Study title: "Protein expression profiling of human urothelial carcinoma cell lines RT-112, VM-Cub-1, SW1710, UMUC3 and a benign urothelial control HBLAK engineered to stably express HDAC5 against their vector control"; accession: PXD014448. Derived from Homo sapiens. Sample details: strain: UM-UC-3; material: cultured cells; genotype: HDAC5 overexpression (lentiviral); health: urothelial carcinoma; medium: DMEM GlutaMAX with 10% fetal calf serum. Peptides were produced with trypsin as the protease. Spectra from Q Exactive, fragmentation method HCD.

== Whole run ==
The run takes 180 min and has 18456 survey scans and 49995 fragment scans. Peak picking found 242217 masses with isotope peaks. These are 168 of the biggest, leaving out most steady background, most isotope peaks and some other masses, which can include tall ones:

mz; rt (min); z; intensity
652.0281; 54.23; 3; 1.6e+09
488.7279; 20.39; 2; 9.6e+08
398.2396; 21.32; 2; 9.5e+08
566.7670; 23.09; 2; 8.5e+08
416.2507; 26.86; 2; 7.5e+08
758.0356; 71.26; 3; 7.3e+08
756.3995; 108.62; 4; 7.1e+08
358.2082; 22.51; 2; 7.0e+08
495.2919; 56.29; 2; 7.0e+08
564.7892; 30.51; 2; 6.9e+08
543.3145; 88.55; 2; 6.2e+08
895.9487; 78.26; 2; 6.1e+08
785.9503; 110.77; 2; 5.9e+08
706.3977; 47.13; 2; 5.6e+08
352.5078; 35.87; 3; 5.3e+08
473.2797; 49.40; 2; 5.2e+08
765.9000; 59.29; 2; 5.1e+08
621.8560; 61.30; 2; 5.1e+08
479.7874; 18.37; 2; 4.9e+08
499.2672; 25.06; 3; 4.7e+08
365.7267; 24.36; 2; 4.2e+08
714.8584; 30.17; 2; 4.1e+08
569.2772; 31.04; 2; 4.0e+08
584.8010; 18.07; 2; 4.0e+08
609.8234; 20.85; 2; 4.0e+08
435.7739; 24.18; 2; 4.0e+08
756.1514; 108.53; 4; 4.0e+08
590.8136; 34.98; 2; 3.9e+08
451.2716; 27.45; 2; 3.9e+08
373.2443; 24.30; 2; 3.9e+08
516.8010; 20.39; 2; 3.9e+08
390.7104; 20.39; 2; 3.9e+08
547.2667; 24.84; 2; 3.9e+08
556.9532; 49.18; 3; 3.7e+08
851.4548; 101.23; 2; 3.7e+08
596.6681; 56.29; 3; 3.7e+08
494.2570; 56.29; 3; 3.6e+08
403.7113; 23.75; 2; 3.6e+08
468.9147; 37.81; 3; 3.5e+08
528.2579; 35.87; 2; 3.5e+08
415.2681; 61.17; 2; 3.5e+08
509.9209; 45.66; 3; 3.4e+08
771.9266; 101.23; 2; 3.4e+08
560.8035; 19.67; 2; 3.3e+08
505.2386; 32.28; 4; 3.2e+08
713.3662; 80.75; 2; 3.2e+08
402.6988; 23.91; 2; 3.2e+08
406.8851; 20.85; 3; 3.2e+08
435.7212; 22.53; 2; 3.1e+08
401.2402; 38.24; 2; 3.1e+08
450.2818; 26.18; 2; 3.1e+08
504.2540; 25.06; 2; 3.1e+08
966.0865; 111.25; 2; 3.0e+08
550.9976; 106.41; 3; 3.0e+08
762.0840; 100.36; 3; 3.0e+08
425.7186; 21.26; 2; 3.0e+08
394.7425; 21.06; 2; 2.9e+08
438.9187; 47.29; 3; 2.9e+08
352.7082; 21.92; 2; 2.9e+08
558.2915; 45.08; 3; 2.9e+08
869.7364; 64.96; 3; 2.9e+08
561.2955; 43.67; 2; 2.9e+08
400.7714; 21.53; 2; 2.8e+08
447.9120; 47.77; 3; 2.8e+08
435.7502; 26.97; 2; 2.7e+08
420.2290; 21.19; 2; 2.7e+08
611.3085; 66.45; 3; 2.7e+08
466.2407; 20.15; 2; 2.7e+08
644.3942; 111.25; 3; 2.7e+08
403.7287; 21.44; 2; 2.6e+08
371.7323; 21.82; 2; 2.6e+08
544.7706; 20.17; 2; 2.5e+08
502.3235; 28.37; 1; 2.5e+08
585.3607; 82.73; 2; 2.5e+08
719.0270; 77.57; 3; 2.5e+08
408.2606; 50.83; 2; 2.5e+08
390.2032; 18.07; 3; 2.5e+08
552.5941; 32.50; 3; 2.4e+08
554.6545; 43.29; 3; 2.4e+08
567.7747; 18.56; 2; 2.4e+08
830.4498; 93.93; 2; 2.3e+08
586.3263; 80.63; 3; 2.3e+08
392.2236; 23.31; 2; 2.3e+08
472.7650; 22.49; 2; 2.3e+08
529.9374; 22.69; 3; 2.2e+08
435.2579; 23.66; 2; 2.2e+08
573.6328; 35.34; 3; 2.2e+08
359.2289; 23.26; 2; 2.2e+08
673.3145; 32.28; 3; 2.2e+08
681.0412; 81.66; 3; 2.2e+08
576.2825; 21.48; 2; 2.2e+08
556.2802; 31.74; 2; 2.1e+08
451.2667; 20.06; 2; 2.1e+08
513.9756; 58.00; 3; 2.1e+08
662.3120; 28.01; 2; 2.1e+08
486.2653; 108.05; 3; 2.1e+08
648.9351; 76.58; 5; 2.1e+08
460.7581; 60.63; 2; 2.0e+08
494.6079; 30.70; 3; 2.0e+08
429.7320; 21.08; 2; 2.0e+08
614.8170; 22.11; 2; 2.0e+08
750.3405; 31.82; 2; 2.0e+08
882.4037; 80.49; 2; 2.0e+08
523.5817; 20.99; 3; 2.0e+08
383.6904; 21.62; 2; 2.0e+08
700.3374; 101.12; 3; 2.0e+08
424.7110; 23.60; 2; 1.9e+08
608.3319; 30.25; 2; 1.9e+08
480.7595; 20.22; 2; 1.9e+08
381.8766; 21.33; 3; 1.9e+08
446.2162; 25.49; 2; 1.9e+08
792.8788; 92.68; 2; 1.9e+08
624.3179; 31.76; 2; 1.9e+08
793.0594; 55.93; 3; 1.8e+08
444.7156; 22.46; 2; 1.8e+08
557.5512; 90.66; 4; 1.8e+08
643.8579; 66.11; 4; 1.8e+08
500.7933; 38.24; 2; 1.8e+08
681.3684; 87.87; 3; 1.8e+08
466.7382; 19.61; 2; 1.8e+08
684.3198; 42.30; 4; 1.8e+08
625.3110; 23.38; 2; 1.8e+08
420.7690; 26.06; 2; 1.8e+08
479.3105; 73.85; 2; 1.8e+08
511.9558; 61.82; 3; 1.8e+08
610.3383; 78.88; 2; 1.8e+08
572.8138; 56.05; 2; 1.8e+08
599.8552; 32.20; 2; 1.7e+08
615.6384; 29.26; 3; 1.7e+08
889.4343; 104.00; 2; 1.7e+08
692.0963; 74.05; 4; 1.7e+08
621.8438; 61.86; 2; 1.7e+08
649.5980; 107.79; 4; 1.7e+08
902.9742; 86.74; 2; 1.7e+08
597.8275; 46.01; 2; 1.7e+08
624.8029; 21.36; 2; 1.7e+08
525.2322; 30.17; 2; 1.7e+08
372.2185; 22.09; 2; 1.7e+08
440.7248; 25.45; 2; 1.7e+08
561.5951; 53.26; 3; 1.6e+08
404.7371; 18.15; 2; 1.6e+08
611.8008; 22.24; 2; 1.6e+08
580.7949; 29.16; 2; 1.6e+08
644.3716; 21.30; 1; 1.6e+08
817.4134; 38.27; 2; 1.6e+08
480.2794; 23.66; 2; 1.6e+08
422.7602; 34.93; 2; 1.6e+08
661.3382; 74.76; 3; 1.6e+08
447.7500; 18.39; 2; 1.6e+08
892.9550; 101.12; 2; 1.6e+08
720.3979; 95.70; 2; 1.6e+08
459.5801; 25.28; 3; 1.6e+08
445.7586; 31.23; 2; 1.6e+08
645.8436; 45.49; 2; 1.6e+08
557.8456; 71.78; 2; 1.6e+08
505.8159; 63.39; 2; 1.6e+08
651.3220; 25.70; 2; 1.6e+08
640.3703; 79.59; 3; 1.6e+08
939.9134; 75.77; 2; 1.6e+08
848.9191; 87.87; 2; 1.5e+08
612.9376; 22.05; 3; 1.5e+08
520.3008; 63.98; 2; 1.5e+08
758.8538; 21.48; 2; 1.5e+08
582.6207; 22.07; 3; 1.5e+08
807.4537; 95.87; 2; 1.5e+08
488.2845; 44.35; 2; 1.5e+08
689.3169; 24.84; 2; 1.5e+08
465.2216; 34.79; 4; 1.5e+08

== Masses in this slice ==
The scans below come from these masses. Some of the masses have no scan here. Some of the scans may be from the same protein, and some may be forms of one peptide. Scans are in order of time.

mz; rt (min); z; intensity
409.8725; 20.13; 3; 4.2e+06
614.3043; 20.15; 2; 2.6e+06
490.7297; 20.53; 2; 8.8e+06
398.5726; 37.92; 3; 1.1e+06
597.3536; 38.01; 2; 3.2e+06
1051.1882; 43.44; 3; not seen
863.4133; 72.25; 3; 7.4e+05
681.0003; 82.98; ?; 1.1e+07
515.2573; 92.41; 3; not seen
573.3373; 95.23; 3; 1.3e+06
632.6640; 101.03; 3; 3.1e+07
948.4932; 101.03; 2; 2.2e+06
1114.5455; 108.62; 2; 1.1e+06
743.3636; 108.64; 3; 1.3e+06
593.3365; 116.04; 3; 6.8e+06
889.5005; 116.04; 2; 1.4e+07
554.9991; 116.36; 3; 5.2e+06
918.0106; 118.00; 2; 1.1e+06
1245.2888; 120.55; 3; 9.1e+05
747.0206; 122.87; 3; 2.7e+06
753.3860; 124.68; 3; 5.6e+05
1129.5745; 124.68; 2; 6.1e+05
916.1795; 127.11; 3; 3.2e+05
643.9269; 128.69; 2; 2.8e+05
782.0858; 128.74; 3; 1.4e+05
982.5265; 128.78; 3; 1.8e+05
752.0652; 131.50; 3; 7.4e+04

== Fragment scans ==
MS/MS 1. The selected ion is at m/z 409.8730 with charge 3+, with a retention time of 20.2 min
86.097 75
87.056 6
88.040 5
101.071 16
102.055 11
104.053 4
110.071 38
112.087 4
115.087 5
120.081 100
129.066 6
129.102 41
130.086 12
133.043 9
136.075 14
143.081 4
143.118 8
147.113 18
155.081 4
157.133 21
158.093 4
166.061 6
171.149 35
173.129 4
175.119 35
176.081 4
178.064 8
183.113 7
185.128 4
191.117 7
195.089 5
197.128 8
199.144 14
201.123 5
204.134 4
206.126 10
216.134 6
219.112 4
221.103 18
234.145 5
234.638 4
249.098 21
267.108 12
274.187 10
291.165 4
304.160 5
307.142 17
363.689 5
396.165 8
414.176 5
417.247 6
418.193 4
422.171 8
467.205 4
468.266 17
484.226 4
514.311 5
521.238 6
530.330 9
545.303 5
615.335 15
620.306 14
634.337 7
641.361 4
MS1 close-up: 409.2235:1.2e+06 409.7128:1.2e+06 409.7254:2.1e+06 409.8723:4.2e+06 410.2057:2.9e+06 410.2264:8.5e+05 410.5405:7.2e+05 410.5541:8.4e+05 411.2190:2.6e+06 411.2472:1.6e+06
Annotation:
  120.081 imm F
  110.071 imm H
  175.119 y1
  249.098 b2-H2O
  468.266 y4
  307.142 b5++
  101.071 imm Q
  615.335 y5
  267.108 b2
  102.055 a1
  274.187 y2
  206.126 y3++
  396.165 b3-H2O
  363.689 y6-NH3++
  414.176 b3
  467.205 b4-H2O
  484.226 int(HFAQ)
  158.093 y1-NH3
  112.087 imm R-NH3
  234.638 y4++
Likeliest peptide: EHFAQFGHVR
ID confidence: 99%

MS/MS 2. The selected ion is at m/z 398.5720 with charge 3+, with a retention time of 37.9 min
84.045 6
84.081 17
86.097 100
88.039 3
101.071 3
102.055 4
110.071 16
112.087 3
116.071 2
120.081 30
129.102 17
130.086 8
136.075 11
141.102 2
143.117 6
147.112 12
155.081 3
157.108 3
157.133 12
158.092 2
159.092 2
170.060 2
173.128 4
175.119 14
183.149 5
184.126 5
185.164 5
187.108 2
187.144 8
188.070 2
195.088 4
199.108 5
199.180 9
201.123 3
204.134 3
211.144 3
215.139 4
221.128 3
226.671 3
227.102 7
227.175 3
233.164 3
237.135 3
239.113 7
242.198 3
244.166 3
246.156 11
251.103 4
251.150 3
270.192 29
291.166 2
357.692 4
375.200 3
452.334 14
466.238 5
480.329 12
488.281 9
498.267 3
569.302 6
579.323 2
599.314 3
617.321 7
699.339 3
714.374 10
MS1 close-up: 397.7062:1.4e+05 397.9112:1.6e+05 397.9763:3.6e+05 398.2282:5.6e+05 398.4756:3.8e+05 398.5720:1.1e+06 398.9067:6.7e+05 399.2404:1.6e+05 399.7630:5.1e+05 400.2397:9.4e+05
Annotation:
  86.097 imm L/I
  270.192 b2
  175.119 y1
  452.334 a4
  480.329 b4
  246.156 y2
  714.374 y6
  488.281 y4
  227.102 int(PE)
  617.321 y5
  84.045 imm E-H2O
  199.108 int(PE-CO)
  183.149 int(IP-CO)
  184.126 b3++
  357.692 y6++
  102.055 imm E
  375.200 y3
  211.144 int(IP)
  242.198 a2
  599.314 y5-H2O
  112.087 imm R-NH3
  157.108 y1-H2O
  158.092 y1-NH3
Likeliest peptide: RIPIPELEAR
ID confidence: 99%

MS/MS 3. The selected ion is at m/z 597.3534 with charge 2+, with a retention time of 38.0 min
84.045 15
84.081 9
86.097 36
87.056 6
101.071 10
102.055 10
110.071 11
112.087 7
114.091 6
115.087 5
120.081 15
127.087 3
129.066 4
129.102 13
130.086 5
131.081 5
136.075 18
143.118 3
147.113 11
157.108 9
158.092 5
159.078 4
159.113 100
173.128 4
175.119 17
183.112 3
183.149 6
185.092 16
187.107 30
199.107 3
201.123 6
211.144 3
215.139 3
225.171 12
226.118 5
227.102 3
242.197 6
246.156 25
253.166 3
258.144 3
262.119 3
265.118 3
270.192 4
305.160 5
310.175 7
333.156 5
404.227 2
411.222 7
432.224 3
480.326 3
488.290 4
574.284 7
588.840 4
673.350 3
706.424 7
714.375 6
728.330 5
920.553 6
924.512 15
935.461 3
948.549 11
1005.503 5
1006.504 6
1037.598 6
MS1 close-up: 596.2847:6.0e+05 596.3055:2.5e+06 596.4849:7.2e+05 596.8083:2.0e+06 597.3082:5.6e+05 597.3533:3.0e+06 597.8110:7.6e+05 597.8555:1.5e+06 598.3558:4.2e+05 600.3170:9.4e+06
The same neutral mass as scan 2, in a different charge state and at about the same time. Shared peaks include scan 2's b2, b4, y1, y2 and y6.
Annotation:
  86.097 imm L/I
  246.156 y2
  175.119 y1
  924.512 y8
  84.045 imm E-H2O
  948.549 b8
  102.055 imm E
  157.108 y1-H2O
  112.087 imm R-NH3
  706.424 b6
  242.197 a2
  920.553 a8
  714.375 y6
  1037.598 y9
  158.092 y1-NH3
  588.840 precursor-NH3++
  270.192 b2
  480.326 b4
  253.166 b2-NH3
Likeliest peptide: RIPIPELEAR
ID confidence: 99%

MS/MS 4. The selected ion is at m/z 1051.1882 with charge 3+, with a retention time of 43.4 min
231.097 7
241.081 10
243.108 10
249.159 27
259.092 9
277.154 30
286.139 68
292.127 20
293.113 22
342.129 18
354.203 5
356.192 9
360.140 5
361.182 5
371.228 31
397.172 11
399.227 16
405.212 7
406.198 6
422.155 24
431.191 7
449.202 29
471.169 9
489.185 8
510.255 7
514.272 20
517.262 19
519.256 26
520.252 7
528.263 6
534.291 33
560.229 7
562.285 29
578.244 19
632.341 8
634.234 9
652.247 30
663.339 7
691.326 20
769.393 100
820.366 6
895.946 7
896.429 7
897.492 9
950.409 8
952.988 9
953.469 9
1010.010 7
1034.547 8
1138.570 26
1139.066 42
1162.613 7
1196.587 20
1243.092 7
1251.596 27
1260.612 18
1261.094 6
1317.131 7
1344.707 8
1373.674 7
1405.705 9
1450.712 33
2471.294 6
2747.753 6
Annotation:
  769.393 y8
  1139.066 y23++
  277.154 b2
  1251.596 y25-H2O++
  249.159 a2
  519.256 b4
  514.272 y5
  1196.587 y24++
  1260.612 y25++
  243.108 int(QGG)
  952.988 y19++
  897.492 y9
  356.192 int(QNI)
  1405.705 y14
  1034.547 y10
  632.341 b5
  896.429 y18++
  1162.613 y11
  1317.131 y26++
  405.212 b3
Likeliest peptide: IYQNIQDGSLDLN(deam)AAESGVQHKPSAPQGGR
ID confidence: 55%
Also possible: IYQNIQDGSLDLNAAESGVQHKPSAPQGGR selected as M+1 (confidence 10%)
The 1 Da shift has two readings: isotope or deamidation.

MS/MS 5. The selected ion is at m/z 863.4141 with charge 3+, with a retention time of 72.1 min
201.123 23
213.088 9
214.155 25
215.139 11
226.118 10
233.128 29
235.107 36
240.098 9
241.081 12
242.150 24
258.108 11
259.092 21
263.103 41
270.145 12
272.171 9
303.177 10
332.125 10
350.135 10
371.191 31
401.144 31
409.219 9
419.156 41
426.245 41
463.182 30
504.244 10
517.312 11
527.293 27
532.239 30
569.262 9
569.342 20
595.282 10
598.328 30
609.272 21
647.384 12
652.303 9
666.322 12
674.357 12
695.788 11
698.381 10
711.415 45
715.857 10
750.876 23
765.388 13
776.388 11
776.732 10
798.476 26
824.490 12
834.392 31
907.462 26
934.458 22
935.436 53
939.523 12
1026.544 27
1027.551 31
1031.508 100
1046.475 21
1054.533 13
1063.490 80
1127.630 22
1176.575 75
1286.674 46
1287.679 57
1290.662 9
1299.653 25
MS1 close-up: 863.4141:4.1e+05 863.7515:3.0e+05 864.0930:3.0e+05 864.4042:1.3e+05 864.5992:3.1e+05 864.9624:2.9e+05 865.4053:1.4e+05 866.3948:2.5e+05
Annotation:
  1031.508 y11
  935.436 b18++
  907.462 b9
  214.155 a2
  242.150 b2
  934.458 y10
  765.388 b7
  1054.533 b10
  517.312 y5
  258.108 int(DAA)
  776.388 y8
  652.303 b6
Likeliest peptide: (cam)-LASGEHIAAFC(cam)LTEPASGSDAASIR
ID confidence: 30%

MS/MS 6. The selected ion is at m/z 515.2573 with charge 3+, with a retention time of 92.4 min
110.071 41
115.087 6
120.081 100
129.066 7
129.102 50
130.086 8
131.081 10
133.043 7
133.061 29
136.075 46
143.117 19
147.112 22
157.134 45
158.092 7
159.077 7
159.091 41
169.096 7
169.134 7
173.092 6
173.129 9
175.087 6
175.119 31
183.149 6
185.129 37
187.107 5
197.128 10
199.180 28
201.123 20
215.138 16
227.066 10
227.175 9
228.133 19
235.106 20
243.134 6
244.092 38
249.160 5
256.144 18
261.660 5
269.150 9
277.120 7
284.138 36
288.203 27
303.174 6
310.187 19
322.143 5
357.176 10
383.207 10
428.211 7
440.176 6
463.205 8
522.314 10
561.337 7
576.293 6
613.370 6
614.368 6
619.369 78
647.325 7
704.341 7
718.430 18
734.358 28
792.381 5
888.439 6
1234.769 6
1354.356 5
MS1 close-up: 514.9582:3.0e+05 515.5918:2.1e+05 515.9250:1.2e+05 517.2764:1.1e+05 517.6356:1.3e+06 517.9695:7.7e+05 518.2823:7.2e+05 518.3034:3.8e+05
Annotation:
  120.081 imm F
  136.075 imm Y
  175.119 y1
  734.358 y6
  131.081 a2
  463.205 y3
  133.043 imm C(cam)
  159.077 b2
  158.092 y1-NH3
  647.325 y5
  576.293 y4
  303.174 y2
  792.381 b7-H2O
  322.143 b3
Likeliest peptide: SAYFELVSALC(cam)QR
ID confidence: 99%

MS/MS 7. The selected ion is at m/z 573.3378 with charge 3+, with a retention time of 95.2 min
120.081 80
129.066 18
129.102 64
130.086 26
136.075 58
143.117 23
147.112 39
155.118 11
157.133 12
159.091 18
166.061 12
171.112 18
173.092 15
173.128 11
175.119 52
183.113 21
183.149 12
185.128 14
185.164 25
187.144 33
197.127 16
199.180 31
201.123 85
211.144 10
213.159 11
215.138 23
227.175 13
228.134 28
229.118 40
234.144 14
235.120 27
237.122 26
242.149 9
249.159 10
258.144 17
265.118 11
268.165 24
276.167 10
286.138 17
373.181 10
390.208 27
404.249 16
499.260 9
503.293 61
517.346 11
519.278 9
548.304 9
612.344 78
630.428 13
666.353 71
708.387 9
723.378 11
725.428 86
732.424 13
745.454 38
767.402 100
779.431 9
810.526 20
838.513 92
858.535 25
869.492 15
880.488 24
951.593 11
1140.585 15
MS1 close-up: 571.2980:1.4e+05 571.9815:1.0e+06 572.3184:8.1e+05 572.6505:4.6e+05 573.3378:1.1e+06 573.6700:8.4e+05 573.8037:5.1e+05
Annotation:
  767.402 y6
  838.513 b7
  725.428 b6
  201.123 int(LD-CO)
  612.344 b5
  666.353 y5
  503.293 y4
  136.075 imm Y
  175.119 y1
  229.118 int(LD)
  187.144 int(IT-CO)
  199.180 int(LL-CO)
  228.134 b2
  390.208 y3
  237.122 int(TY-CO)
  880.488 y7
  215.138 int(IT)
  197.127 int(IT-H2O)
  227.175 int(LL)
  265.118 int(TY)
  951.593 b8
  373.181 y3-NH3
  276.167 y2
  499.260 int(NRLD)
Likeliest peptide: INRLDLLITYLNTR
ID confidence: 99%

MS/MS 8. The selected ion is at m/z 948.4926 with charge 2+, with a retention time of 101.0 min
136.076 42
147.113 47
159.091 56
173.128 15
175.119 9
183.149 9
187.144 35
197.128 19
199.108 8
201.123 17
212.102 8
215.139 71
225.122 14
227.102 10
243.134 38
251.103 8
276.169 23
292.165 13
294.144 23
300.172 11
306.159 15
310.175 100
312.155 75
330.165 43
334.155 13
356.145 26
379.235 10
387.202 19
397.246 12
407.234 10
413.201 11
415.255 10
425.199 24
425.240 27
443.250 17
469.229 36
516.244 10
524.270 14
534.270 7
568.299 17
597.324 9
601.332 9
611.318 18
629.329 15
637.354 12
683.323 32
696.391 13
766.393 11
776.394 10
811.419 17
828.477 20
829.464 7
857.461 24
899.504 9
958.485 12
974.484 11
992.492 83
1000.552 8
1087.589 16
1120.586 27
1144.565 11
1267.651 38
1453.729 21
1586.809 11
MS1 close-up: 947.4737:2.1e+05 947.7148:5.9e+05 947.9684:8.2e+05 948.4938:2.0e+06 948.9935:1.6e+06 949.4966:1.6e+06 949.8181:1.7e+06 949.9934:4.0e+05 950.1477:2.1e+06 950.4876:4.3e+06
Annotation:
  310.175 y2
  992.492 y8
  312.155 b3-H2O
  215.139 a2
  159.091 imm W
  147.113 y1
  330.165 b3
  136.076 imm Y
  243.134 b2
  1267.651 y10
  469.229 int(PEEL)
  683.323 int(PEELVD)
  425.240 b4-H2O
  1120.586 y9
  356.145 int(PEE)
  425.199 y3
  276.169 int(FK)
  1453.729 y11
  387.202 int(SLW)
  611.318 b5-H2O
  443.250 b4
  568.299 int(PEELV)
  201.123 int(IS)
  306.159 int(WF-CO)
  173.128 int(IS-CO)
  629.329 b5
  225.122 b2-H2O
  524.270 y4
  334.155 int(WF)
  292.165 y2-H2O
  637.354 y5
  974.484 y8-H2O
  300.172 int(LW)
  1586.809 b13
  766.393 y6
  227.102 int(PE)
  776.394 b6
  415.255 a4
  601.332 a5
  199.108 int(PE-CO)
  534.270 int(SLWF)
Likeliest peptide: EISLWFKPEELVDYK
ID confidence: 99%

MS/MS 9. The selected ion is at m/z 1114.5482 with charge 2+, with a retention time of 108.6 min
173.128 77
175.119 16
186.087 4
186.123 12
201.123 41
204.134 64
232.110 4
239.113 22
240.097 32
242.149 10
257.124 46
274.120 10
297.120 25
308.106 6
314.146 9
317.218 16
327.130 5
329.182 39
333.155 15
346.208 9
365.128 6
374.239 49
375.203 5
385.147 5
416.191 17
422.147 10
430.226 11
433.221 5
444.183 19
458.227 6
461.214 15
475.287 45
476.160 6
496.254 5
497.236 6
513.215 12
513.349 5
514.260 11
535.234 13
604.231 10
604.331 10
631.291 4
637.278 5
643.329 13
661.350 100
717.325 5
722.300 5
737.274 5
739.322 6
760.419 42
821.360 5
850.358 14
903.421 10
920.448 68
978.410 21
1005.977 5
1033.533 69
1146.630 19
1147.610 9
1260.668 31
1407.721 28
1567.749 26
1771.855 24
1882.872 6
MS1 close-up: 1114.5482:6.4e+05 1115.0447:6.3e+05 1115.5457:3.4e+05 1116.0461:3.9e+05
Annotation:
  661.350 y7
  173.128 a2
  1033.533 y10
  920.448 y9
  204.134 y2
  374.239 y4
  257.124 int(QQ)
  475.287 y5
  760.419 y8
  201.123 b2
  329.182 b3
  1260.668 y12
  1407.721 y13
  1567.749 b13
  1771.855 y16
  317.218 y3
  333.155 int(QGF)
  461.214 int(QQGF)
  535.234 int(C(cam)FNI)
  186.123 y2-H2O
  514.260 b5
  274.120 int(LC(cam))
  903.421 y9-NH3
  242.149 int(IQ)
  422.147 int(C(cam)FN)
  604.331 y6
  314.146 int(QQG)
  365.128 int(GFC(cam))
  497.236 b5-NH3
  1882.872 y17-NH3
  308.106 int(FC(cam))
  496.254 b5-H2O
  1005.977 y18-NH3++
  375.203 int(FNI)
  821.360 b7
  186.087 int(QG)
Likeliest peptide: SIQQGFC(cam)FNILC(cam)VGETGIGK
ID confidence: 99%

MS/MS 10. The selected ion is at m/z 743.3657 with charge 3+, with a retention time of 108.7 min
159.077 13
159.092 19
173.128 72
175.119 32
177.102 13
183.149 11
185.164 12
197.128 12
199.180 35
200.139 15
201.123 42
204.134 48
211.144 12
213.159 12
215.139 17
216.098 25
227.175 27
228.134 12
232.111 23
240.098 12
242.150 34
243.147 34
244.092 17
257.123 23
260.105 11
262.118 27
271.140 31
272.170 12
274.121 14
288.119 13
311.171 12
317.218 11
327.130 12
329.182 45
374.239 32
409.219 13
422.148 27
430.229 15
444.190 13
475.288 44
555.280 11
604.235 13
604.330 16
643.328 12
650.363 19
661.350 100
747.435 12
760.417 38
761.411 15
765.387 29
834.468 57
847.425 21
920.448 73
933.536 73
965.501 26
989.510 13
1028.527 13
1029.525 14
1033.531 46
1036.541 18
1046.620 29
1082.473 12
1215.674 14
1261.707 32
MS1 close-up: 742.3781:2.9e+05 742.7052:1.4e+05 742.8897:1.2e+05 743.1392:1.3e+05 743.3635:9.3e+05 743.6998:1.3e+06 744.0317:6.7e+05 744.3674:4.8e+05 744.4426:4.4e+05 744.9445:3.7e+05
Same neutral mass as scan 9, in a different charge state and at about the same time. Shared peaks include that scan's y3, y4, y5, y6, y7, y8, y9 and y10.
Annotation:
  661.350 y7
  920.448 y9
  173.128 a2
  204.134 y2
  1033.531 y10
  329.182 b3
  475.288 y5
  201.123 b2
  760.417 y8
  374.239 y4
  422.148 int(C(cam)FN)
  604.330 y6
  288.119 int(GET)
  311.171 b3-H2O
  228.134 int(GIG)
  1082.473 b9
  317.218 y3
Likeliest peptide: SIQQGFC(cam)FNILC(cam)VGETGIGK
ID confidence: 99%

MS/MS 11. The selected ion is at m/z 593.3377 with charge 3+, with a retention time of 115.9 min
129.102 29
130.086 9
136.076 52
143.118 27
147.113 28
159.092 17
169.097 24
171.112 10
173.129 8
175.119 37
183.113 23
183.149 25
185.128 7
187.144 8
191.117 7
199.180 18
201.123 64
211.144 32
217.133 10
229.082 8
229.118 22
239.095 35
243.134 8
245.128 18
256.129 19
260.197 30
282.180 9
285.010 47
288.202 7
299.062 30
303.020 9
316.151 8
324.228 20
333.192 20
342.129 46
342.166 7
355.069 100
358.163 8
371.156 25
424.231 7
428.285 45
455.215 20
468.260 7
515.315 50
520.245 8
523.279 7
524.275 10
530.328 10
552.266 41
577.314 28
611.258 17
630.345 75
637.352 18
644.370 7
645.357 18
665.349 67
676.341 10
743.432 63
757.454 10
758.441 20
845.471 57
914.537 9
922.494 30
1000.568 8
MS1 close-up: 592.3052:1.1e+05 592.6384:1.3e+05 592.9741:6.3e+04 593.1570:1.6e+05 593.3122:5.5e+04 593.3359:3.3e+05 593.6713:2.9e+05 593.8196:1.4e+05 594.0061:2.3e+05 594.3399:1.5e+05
Annotation:
  630.345 y6
  665.349 b6
  743.432 y7
  515.315 y5
  342.129 int(PED)
  428.285 y4
  552.266 b5
  211.144 b2
  922.494 b9
  260.197 y2
  129.102 y1-H2O
  147.113 y1
  183.149 a2
  371.156 int(DSPA)
  455.215 b4
  324.228 int(PLL)
  256.129 int(SPA)
  637.352 a6
  524.275 a5
  130.086 y1-NH3
  282.180 int(PAL)
  1000.568 y10
  316.151 int(LDS)
Likeliest peptide: LPEDPLLSGLLDSPALK
ID confidence: 99%

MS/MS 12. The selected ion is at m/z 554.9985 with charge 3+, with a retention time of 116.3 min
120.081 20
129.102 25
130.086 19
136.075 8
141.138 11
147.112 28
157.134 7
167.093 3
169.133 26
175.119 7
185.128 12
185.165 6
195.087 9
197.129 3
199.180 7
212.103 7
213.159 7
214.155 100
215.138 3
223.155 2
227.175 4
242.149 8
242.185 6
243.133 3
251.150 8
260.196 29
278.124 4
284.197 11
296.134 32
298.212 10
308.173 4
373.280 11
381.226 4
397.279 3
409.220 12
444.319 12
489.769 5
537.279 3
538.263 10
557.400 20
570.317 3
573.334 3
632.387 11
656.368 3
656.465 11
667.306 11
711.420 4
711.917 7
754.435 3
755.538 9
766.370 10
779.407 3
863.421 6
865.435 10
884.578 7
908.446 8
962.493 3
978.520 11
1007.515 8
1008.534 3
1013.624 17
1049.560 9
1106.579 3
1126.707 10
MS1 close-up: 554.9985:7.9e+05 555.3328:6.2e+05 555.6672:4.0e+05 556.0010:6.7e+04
Annotation:
  214.155 a2
  296.134 int(TGH)
  260.196 y2
  147.112 y1
  129.102 y1-H2O
  557.400 y5
  130.086 y1-NH3
  1013.624 y9
  185.128 int(LA)
  444.319 y4
  409.220 int(LTGH)
  373.280 y3
  284.197 int(VLA)
  656.465 y6
  632.387 y11++
  298.212 int(LAL)
  1126.707 y10
  195.087 int(GH)
  755.538 y7
  251.150 int(HL)
  242.149 b2
  1007.515 b9
  908.446 b8
  884.578 y8
  157.134 int(LA-CO)
  199.180 int(LL-CO)
  213.159 int(VL)
  185.165 int(VL-CO)
  242.185 y2-H2O
  711.420 y13++
  308.173 int(GHL)
  227.175 int(LL)
  278.124 int(TGH-H2O)
  397.279 int(VLAL)
  197.129 int(LT-H2O)
  537.279 b5
  167.093 int(GH-CO)
  243.133 int(LE)
  779.407 b7
  1106.579 b10
  215.138 int(LT)
  223.155 int(HL-CO)
Likeliest peptide: (cam)-ALTGHLEEVVLALLK
ID confidence: 70%

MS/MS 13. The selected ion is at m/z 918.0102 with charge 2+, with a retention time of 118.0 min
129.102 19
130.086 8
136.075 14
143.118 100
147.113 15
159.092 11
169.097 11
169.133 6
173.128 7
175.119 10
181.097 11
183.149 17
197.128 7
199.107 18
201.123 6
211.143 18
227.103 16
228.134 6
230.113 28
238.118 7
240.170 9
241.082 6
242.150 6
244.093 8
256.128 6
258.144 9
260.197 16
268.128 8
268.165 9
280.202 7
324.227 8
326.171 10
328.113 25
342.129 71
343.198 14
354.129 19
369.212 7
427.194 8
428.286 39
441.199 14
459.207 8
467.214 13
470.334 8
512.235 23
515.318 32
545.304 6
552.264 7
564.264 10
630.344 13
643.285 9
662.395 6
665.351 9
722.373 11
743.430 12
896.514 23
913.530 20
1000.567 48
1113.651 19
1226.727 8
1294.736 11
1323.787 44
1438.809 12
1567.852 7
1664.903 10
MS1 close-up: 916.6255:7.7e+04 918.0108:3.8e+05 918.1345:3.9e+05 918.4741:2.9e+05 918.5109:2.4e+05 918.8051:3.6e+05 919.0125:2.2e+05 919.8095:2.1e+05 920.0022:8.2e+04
Relative to scan 11, the neutral mass is about 57.01 Da heavier. Shared peaks include scan 11's y1, y2, y4, y5, y6, y7 and y10. Moved by the same mass: that scan's b2 to 268.165, b4 to 512.235, b6 to 722.373.
Annotation:
  143.118 a1
  342.129 int(PED)
  1000.567 y10
  1323.787 y13
  428.286 y4
  515.318 y5
  896.514 y9-NH3
  512.235 b4
  913.530 y9
  129.102 y1-H2O
  1113.651 y11
  199.107 int(PE-CO)
  211.143 int(PL)
  183.149 int(PL-CO)
  260.197 y2
  227.103 int(PE)
  147.113 y1
  630.344 y6
  743.430 y7
  1438.809 y14
  169.097 int(PA)
  722.373 b6
  326.171 int(DPL)
  1664.903 y16
  665.351 int(PEDPLL)
  258.144 int(LSG)
  268.165 b2
  240.170 a2
  324.227 int(PLL)
  130.086 y1-NH3
  1226.727 y12
  238.118 int(SPA-H2O)
  173.128 int(LS-CO)
  552.264 int(PEDPL)
  1567.852 y15
  369.212 a3
  662.395 y13++
  201.123 int(LS)
  256.128 int(SPA)
Likeliest peptide: (cam)-LPEDPLLSGLLDSPALK
ID confidence: 85%

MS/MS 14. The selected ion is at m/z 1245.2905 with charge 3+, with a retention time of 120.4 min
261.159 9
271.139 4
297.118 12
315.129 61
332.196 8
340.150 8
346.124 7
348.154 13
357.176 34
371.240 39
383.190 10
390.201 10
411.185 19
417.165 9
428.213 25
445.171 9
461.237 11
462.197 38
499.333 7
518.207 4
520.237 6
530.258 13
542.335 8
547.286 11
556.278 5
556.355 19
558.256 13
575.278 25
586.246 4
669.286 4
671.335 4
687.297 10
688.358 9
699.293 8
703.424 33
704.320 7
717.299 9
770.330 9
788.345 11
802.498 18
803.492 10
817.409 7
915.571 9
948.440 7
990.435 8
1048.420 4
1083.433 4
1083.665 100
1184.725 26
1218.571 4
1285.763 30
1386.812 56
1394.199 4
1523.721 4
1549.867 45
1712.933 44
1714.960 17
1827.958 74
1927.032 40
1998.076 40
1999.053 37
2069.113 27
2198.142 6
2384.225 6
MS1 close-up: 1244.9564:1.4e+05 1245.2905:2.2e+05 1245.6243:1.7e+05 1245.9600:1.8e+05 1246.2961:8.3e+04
Annotation:
  1083.665 y10
  1827.958 y16
  315.129 int(NEA)
  1386.812 y13
  1549.867 y14
  1712.933 y15
  1927.032 y17
  1998.076 y18
  371.240 y3
  462.197 int(NEAF)
  357.176 b3
  703.424 y6
  1285.763 y12
  2069.113 y19
  1184.725 y11
  575.278 b5
  428.213 b4
  556.355 y5
  411.185 b4-NH3
  802.498 y7
  348.154 int(EAF)
  558.256 b5-NH3
  297.118 int(NEA-H2O)
  547.286 a5
  461.237 int(EAFI)
  390.201 int(FIE)
  915.571 y8
  261.159 int(FI)
  688.358 b6
  542.335 y10++
  332.196 int(AFI)
  340.150 b3-NH3
  346.124 int(TED)
  948.440 b8
  499.333 y4
  817.409 b7
  671.335 b6-NH3
  271.139 int(AQA)
Likeliest peptide: INEAFIEMATTEDAQAAVDYYTTTPALVFGKPVR selected as M+1
ID confidence: 75%
Also possible: INEAFIEMATTEDAQ(deam)AAVDYYTTTPALVFGKPVR (confidence 15%)
The 1 Da shift has two readings: isotope or deamidation.

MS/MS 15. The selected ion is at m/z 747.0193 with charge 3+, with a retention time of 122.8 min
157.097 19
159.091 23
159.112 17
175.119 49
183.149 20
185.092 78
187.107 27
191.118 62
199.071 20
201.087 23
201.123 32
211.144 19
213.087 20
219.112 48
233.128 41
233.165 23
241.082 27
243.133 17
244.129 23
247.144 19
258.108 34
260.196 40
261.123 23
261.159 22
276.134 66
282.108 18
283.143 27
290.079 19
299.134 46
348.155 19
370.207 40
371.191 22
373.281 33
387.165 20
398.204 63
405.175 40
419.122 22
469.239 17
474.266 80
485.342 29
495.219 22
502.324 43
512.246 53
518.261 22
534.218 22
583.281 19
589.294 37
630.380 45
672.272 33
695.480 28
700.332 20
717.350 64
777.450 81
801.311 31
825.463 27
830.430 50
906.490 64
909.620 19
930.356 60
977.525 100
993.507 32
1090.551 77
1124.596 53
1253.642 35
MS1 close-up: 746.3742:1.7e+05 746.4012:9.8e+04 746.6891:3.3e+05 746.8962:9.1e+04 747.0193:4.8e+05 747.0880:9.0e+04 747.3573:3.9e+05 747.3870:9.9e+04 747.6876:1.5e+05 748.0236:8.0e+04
Annotation:
  977.525 y8
  777.450 y6
  906.490 y7
  398.204 int(PSGGV)
  1124.596 y9
  512.246 int(PSGGVN)
  299.134 int(PSGG)
  630.380 y5
  502.324 y4
  405.175 int(EFQ)
  260.196 y2
  1253.642 y10
  373.281 y3
  283.143 b3
  534.218 int(EFQE)
  495.219 int(FAEF)
  371.191 int(QEL)
  419.122 int(C(cam)EE)
  518.261 int(FQEL)
  387.165 int(EFQ-H2O)
  348.155 int(EFA)
  583.281 b7
Likeliest peptide: (carb)-AAPSGGVNC(cam)EEFAEFQELLK
ID confidence: 75%

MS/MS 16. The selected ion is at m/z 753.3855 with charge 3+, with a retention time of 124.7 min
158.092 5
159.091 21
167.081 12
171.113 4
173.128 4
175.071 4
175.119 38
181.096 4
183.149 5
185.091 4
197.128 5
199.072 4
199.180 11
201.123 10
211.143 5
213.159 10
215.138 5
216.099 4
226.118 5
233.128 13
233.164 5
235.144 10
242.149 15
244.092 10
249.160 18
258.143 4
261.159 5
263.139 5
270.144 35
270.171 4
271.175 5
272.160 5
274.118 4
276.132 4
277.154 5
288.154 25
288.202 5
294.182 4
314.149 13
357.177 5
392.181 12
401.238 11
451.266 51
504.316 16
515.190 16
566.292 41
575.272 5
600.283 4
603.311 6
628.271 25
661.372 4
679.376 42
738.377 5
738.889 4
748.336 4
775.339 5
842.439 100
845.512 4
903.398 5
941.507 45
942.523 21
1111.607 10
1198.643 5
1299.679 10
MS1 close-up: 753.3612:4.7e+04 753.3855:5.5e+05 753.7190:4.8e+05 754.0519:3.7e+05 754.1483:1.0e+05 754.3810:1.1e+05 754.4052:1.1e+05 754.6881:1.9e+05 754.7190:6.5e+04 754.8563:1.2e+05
Annotation:
  842.439 y6
  451.266 y3
  941.507 y7
  679.376 y5
  566.292 y4
  175.119 y1
  270.144 b3-H2O
  288.154 b3
  159.091 imm W
  249.160 int(YL-CO)
  242.149 int(IQ)
  392.181 int(YLD)
  401.238 b4
  244.092 int(QD)
  213.159 int(LV)
  1111.607 y9
  235.144 int(VY-CO)
  201.123 int(SL)
  1198.643 y10
  288.202 y2
  277.154 int(YL)
  357.177 int(IQD)
  271.175 y2-NH3
  263.139 int(VY)
  158.092 y1-NH3
  175.071 b2
  173.128 int(SL-CO)
  258.143 int(SGL)
  216.099 int(QD-CO)
  171.113 int(GL)
Likeliest peptide: SSLIQDWETSGLVYLDYIR
ID confidence: 99%

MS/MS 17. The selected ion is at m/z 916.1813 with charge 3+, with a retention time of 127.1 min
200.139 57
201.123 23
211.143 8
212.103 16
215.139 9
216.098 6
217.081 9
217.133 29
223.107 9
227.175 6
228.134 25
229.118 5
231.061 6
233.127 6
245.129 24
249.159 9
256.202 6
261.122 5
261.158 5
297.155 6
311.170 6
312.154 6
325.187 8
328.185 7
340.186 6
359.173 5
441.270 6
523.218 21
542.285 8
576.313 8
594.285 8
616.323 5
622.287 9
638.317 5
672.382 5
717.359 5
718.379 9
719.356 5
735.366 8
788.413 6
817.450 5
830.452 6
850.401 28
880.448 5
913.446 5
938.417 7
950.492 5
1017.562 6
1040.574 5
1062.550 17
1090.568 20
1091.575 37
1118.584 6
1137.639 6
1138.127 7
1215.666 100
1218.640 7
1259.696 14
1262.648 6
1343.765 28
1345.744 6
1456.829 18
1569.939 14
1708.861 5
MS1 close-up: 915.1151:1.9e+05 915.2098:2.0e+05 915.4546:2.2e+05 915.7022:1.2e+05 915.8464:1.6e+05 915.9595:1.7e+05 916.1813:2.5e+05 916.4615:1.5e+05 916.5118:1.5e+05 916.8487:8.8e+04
Annotation: nothing assigned
Likeliest peptide: none found

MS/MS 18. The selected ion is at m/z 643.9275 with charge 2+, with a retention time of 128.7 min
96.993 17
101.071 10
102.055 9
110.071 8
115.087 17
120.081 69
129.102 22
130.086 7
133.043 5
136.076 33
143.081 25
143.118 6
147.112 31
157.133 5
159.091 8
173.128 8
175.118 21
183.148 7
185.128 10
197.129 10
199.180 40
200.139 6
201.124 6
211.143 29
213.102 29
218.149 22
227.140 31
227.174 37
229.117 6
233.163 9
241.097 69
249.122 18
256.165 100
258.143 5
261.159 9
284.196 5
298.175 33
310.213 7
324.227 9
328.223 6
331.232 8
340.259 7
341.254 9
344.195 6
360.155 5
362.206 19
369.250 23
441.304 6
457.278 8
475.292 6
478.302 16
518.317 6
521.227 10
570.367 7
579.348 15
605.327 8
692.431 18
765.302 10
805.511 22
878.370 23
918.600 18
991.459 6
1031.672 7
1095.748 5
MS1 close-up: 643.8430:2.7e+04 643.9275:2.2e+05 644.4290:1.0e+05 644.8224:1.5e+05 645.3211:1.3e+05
Annotation:
  256.165 b3
  120.081 imm F
  147.112 y1
  143.081 b2
  369.250 b4
  129.102 y1-H2O
  218.149 y2
  805.511 y7
  362.206 int(LTF)
  918.600 y8
  692.431 y6
  115.087 a2
  478.302 y4
  579.348 y5
  341.254 a4
  331.232 y3
  340.259 int(LLL)
  310.213 int(LLT-H2O)
  130.086 y1-NH3
  201.124 y2-NH3
  441.304 int(LLLT)
  200.139 y2-H2O
  475.292 int(LLTF)
  344.195 int(LTF-H2O)
  328.223 int(LLT)
Likeliest peptide: AALLLLLTFLAK
ID confidence: 99%

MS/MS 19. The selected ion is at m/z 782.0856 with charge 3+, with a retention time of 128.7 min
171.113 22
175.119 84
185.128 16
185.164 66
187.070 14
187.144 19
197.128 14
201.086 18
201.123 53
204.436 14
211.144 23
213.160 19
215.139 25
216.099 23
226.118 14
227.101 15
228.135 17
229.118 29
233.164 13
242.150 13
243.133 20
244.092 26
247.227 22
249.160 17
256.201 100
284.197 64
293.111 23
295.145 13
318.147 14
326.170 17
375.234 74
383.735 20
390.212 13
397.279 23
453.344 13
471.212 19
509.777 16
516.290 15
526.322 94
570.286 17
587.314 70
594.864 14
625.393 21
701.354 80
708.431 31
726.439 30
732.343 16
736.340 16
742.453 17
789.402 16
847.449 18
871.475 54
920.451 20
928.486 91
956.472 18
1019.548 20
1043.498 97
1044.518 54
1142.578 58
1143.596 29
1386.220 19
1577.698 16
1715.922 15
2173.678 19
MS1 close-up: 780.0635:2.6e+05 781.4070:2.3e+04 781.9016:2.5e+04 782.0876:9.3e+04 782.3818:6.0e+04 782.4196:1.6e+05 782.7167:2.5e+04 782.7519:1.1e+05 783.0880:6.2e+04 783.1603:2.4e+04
Annotation:
  256.201 a2
  1043.498 y10
  526.322 b4
  928.486 y9
  175.119 y1
  701.354 y6
  375.234 y3
  587.314 y5
  185.164 int(IV-CO)
  284.197 b2
  1142.578 y11
  871.475 y8
  201.123 int(VT)
  708.431 b6-H2O
  726.439 b6
  229.118 int(EV)
  215.139 int(LE-CO)
  293.111 int(YE)
  397.279 b3
  171.113 b1
  625.393 b5
  243.133 int(LE)
  213.160 int(IV)
  201.086 int(EA)
  570.286 y5-NH3
  228.135 int(IN)
  185.128 int(AI)
Likeliest peptide: (cam)-LLLEVTYEAIVDGGINPDSLR
ID confidence: 85%

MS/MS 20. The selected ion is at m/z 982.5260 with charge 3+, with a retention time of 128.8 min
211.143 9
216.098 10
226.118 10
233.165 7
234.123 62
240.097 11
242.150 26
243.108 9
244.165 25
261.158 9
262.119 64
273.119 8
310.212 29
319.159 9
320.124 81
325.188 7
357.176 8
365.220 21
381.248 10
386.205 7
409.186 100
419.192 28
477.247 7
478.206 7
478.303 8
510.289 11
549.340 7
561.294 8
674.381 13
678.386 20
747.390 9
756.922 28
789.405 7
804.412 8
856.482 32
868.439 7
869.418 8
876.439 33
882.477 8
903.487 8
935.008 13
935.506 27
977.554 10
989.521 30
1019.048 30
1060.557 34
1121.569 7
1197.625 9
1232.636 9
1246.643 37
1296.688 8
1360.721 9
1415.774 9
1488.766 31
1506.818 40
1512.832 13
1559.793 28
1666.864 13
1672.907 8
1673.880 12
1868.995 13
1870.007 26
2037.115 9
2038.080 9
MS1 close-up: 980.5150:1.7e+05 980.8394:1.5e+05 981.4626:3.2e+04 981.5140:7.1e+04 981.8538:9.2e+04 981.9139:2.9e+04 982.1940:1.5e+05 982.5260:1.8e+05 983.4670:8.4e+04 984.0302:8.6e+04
Annotation:
  409.186 b3
  262.119 b2
  234.123 a2
  1246.643 y11
  1060.557 y10
  876.439 y8
  1488.766 y13
  1019.048 y19++
  989.521 y9
  310.212 int(PVL)
  1559.793 y14
  935.506 y17++ M+1
  1870.007 y17 M+1
  242.150 int(LQ)
  365.220 int(PAPV)
  674.381 y6
  935.008 y17++
  1868.995 y17
  510.289 int(PVLAE)
  381.248 int(APVL)
  216.098 int(QS)
  319.159 y3
  2037.115 y19
  211.143 int(LP)
  261.158 int(FL)
  1672.907 y15
  273.119 int(QSG)
  478.303 int(PAPVL)
  561.294 y5
  789.405 y7
  549.340 int(PAPVLA)
  386.205 y7-H2O++
  233.165 int(FL-CO)
Likeliest peptide: NFFLQSGLPAPVLAEIWALSDLNKDGK selected as M+2
ID confidence: 95%

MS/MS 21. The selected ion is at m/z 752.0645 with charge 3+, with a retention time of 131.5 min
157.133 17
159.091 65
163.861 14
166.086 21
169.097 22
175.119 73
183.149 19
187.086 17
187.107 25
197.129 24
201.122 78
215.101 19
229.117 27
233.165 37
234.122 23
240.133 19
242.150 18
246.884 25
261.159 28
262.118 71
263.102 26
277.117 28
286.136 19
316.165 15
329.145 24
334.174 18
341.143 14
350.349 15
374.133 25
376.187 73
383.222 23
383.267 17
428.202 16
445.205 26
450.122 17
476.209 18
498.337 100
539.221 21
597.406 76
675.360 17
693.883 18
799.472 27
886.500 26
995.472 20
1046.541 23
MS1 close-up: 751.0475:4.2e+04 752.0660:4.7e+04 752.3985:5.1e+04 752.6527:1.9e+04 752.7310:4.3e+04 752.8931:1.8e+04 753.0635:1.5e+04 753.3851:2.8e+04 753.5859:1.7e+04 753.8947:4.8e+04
Annotation:
  498.337 y4
  597.406 y5
  376.187 b3
  175.119 y1
  233.165 a2
  261.159 b2
  799.472 y7
  886.500 y8
  1046.541 y9
  675.360 b6-H2O
Likeliest peptide: LFDFLGSLLTTC(cam)SSDVPLLR
ID confidence: 90%

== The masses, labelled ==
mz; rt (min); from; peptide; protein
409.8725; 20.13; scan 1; EHFAQFGHVR; SLIRP
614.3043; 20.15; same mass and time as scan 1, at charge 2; EHFAQFGHVR; SLIRP
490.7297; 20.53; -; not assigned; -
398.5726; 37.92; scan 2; RIPIPELEAR; PMPCB
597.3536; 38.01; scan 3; RIPIPELEAR; PMPCB
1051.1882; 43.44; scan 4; IYQNIQDGSLDLN(deam)AAESGVQHKPSAPQGGR (uncertain); RAB14, if the peptide is right
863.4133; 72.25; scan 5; (cam)-LASGEHIAAFC(cam)LTEPASGSDAASIR (only a guess); ACAD9, if the peptide is right
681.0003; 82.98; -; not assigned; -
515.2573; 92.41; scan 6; SAYFELVSALC(cam)QR; LTN1
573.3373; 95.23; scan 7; INRLDLLITYLNTR; CASP8
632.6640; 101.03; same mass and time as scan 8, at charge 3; EISLWFKPEELVDYK; NME2
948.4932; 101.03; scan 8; EISLWFKPEELVDYK; NME2
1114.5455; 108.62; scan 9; SIQQGFC(cam)FNILC(cam)VGETGIGK; SEPTIN10
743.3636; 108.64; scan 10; SIQQGFC(cam)FNILC(cam)VGETGIGK; SEPTIN10
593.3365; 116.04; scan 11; LPEDPLLSGLLDSPALK; FASN
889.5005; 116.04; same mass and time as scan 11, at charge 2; LPEDPLLSGLLDSPALK; FASN
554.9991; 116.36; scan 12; (cam)-ALTGHLEEVVLALLK (uncertain); ANXA1, if the peptide is right
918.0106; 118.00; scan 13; (cam)-LPEDPLLSGLLDSPALK; FASN
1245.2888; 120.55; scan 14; INEAFIEMATTEDAQAAVDYYTTTPALVFGKPVR selected as M+1 (uncertain); MATR3
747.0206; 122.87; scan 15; (carb)-AAPSGGVNC(cam)EEFAEFQELLK (uncertain); MIX23, if the peptide is right
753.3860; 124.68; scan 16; SSLIQDWETSGLVYLDYIR; NUP98
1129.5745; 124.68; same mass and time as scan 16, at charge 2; SSLIQDWETSGLVYLDYIR; NUP98
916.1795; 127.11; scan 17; not assigned; -
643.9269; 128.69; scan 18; AALLLLLTFLAK; IPO4
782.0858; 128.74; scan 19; (cam)-LLLEVTYEAIVDGGINPDSLR; FASN
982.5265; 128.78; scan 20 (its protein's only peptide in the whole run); NFFLQSGLPAPVLAEIWALSDLNKDGK selected as M+2; ITSN2 (rests on one peptide)
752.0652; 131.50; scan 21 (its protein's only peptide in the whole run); LFDFLGSLLTTC(cam)SSDVPLLR; HERC2 (rests on one peptide)

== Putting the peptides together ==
- Scans 11, 13 and 19: 2 peptides of Fatty acid synthase (FASN, P49327). These scans cover residues 81-101 and 1209-1225 of its 2511 residues.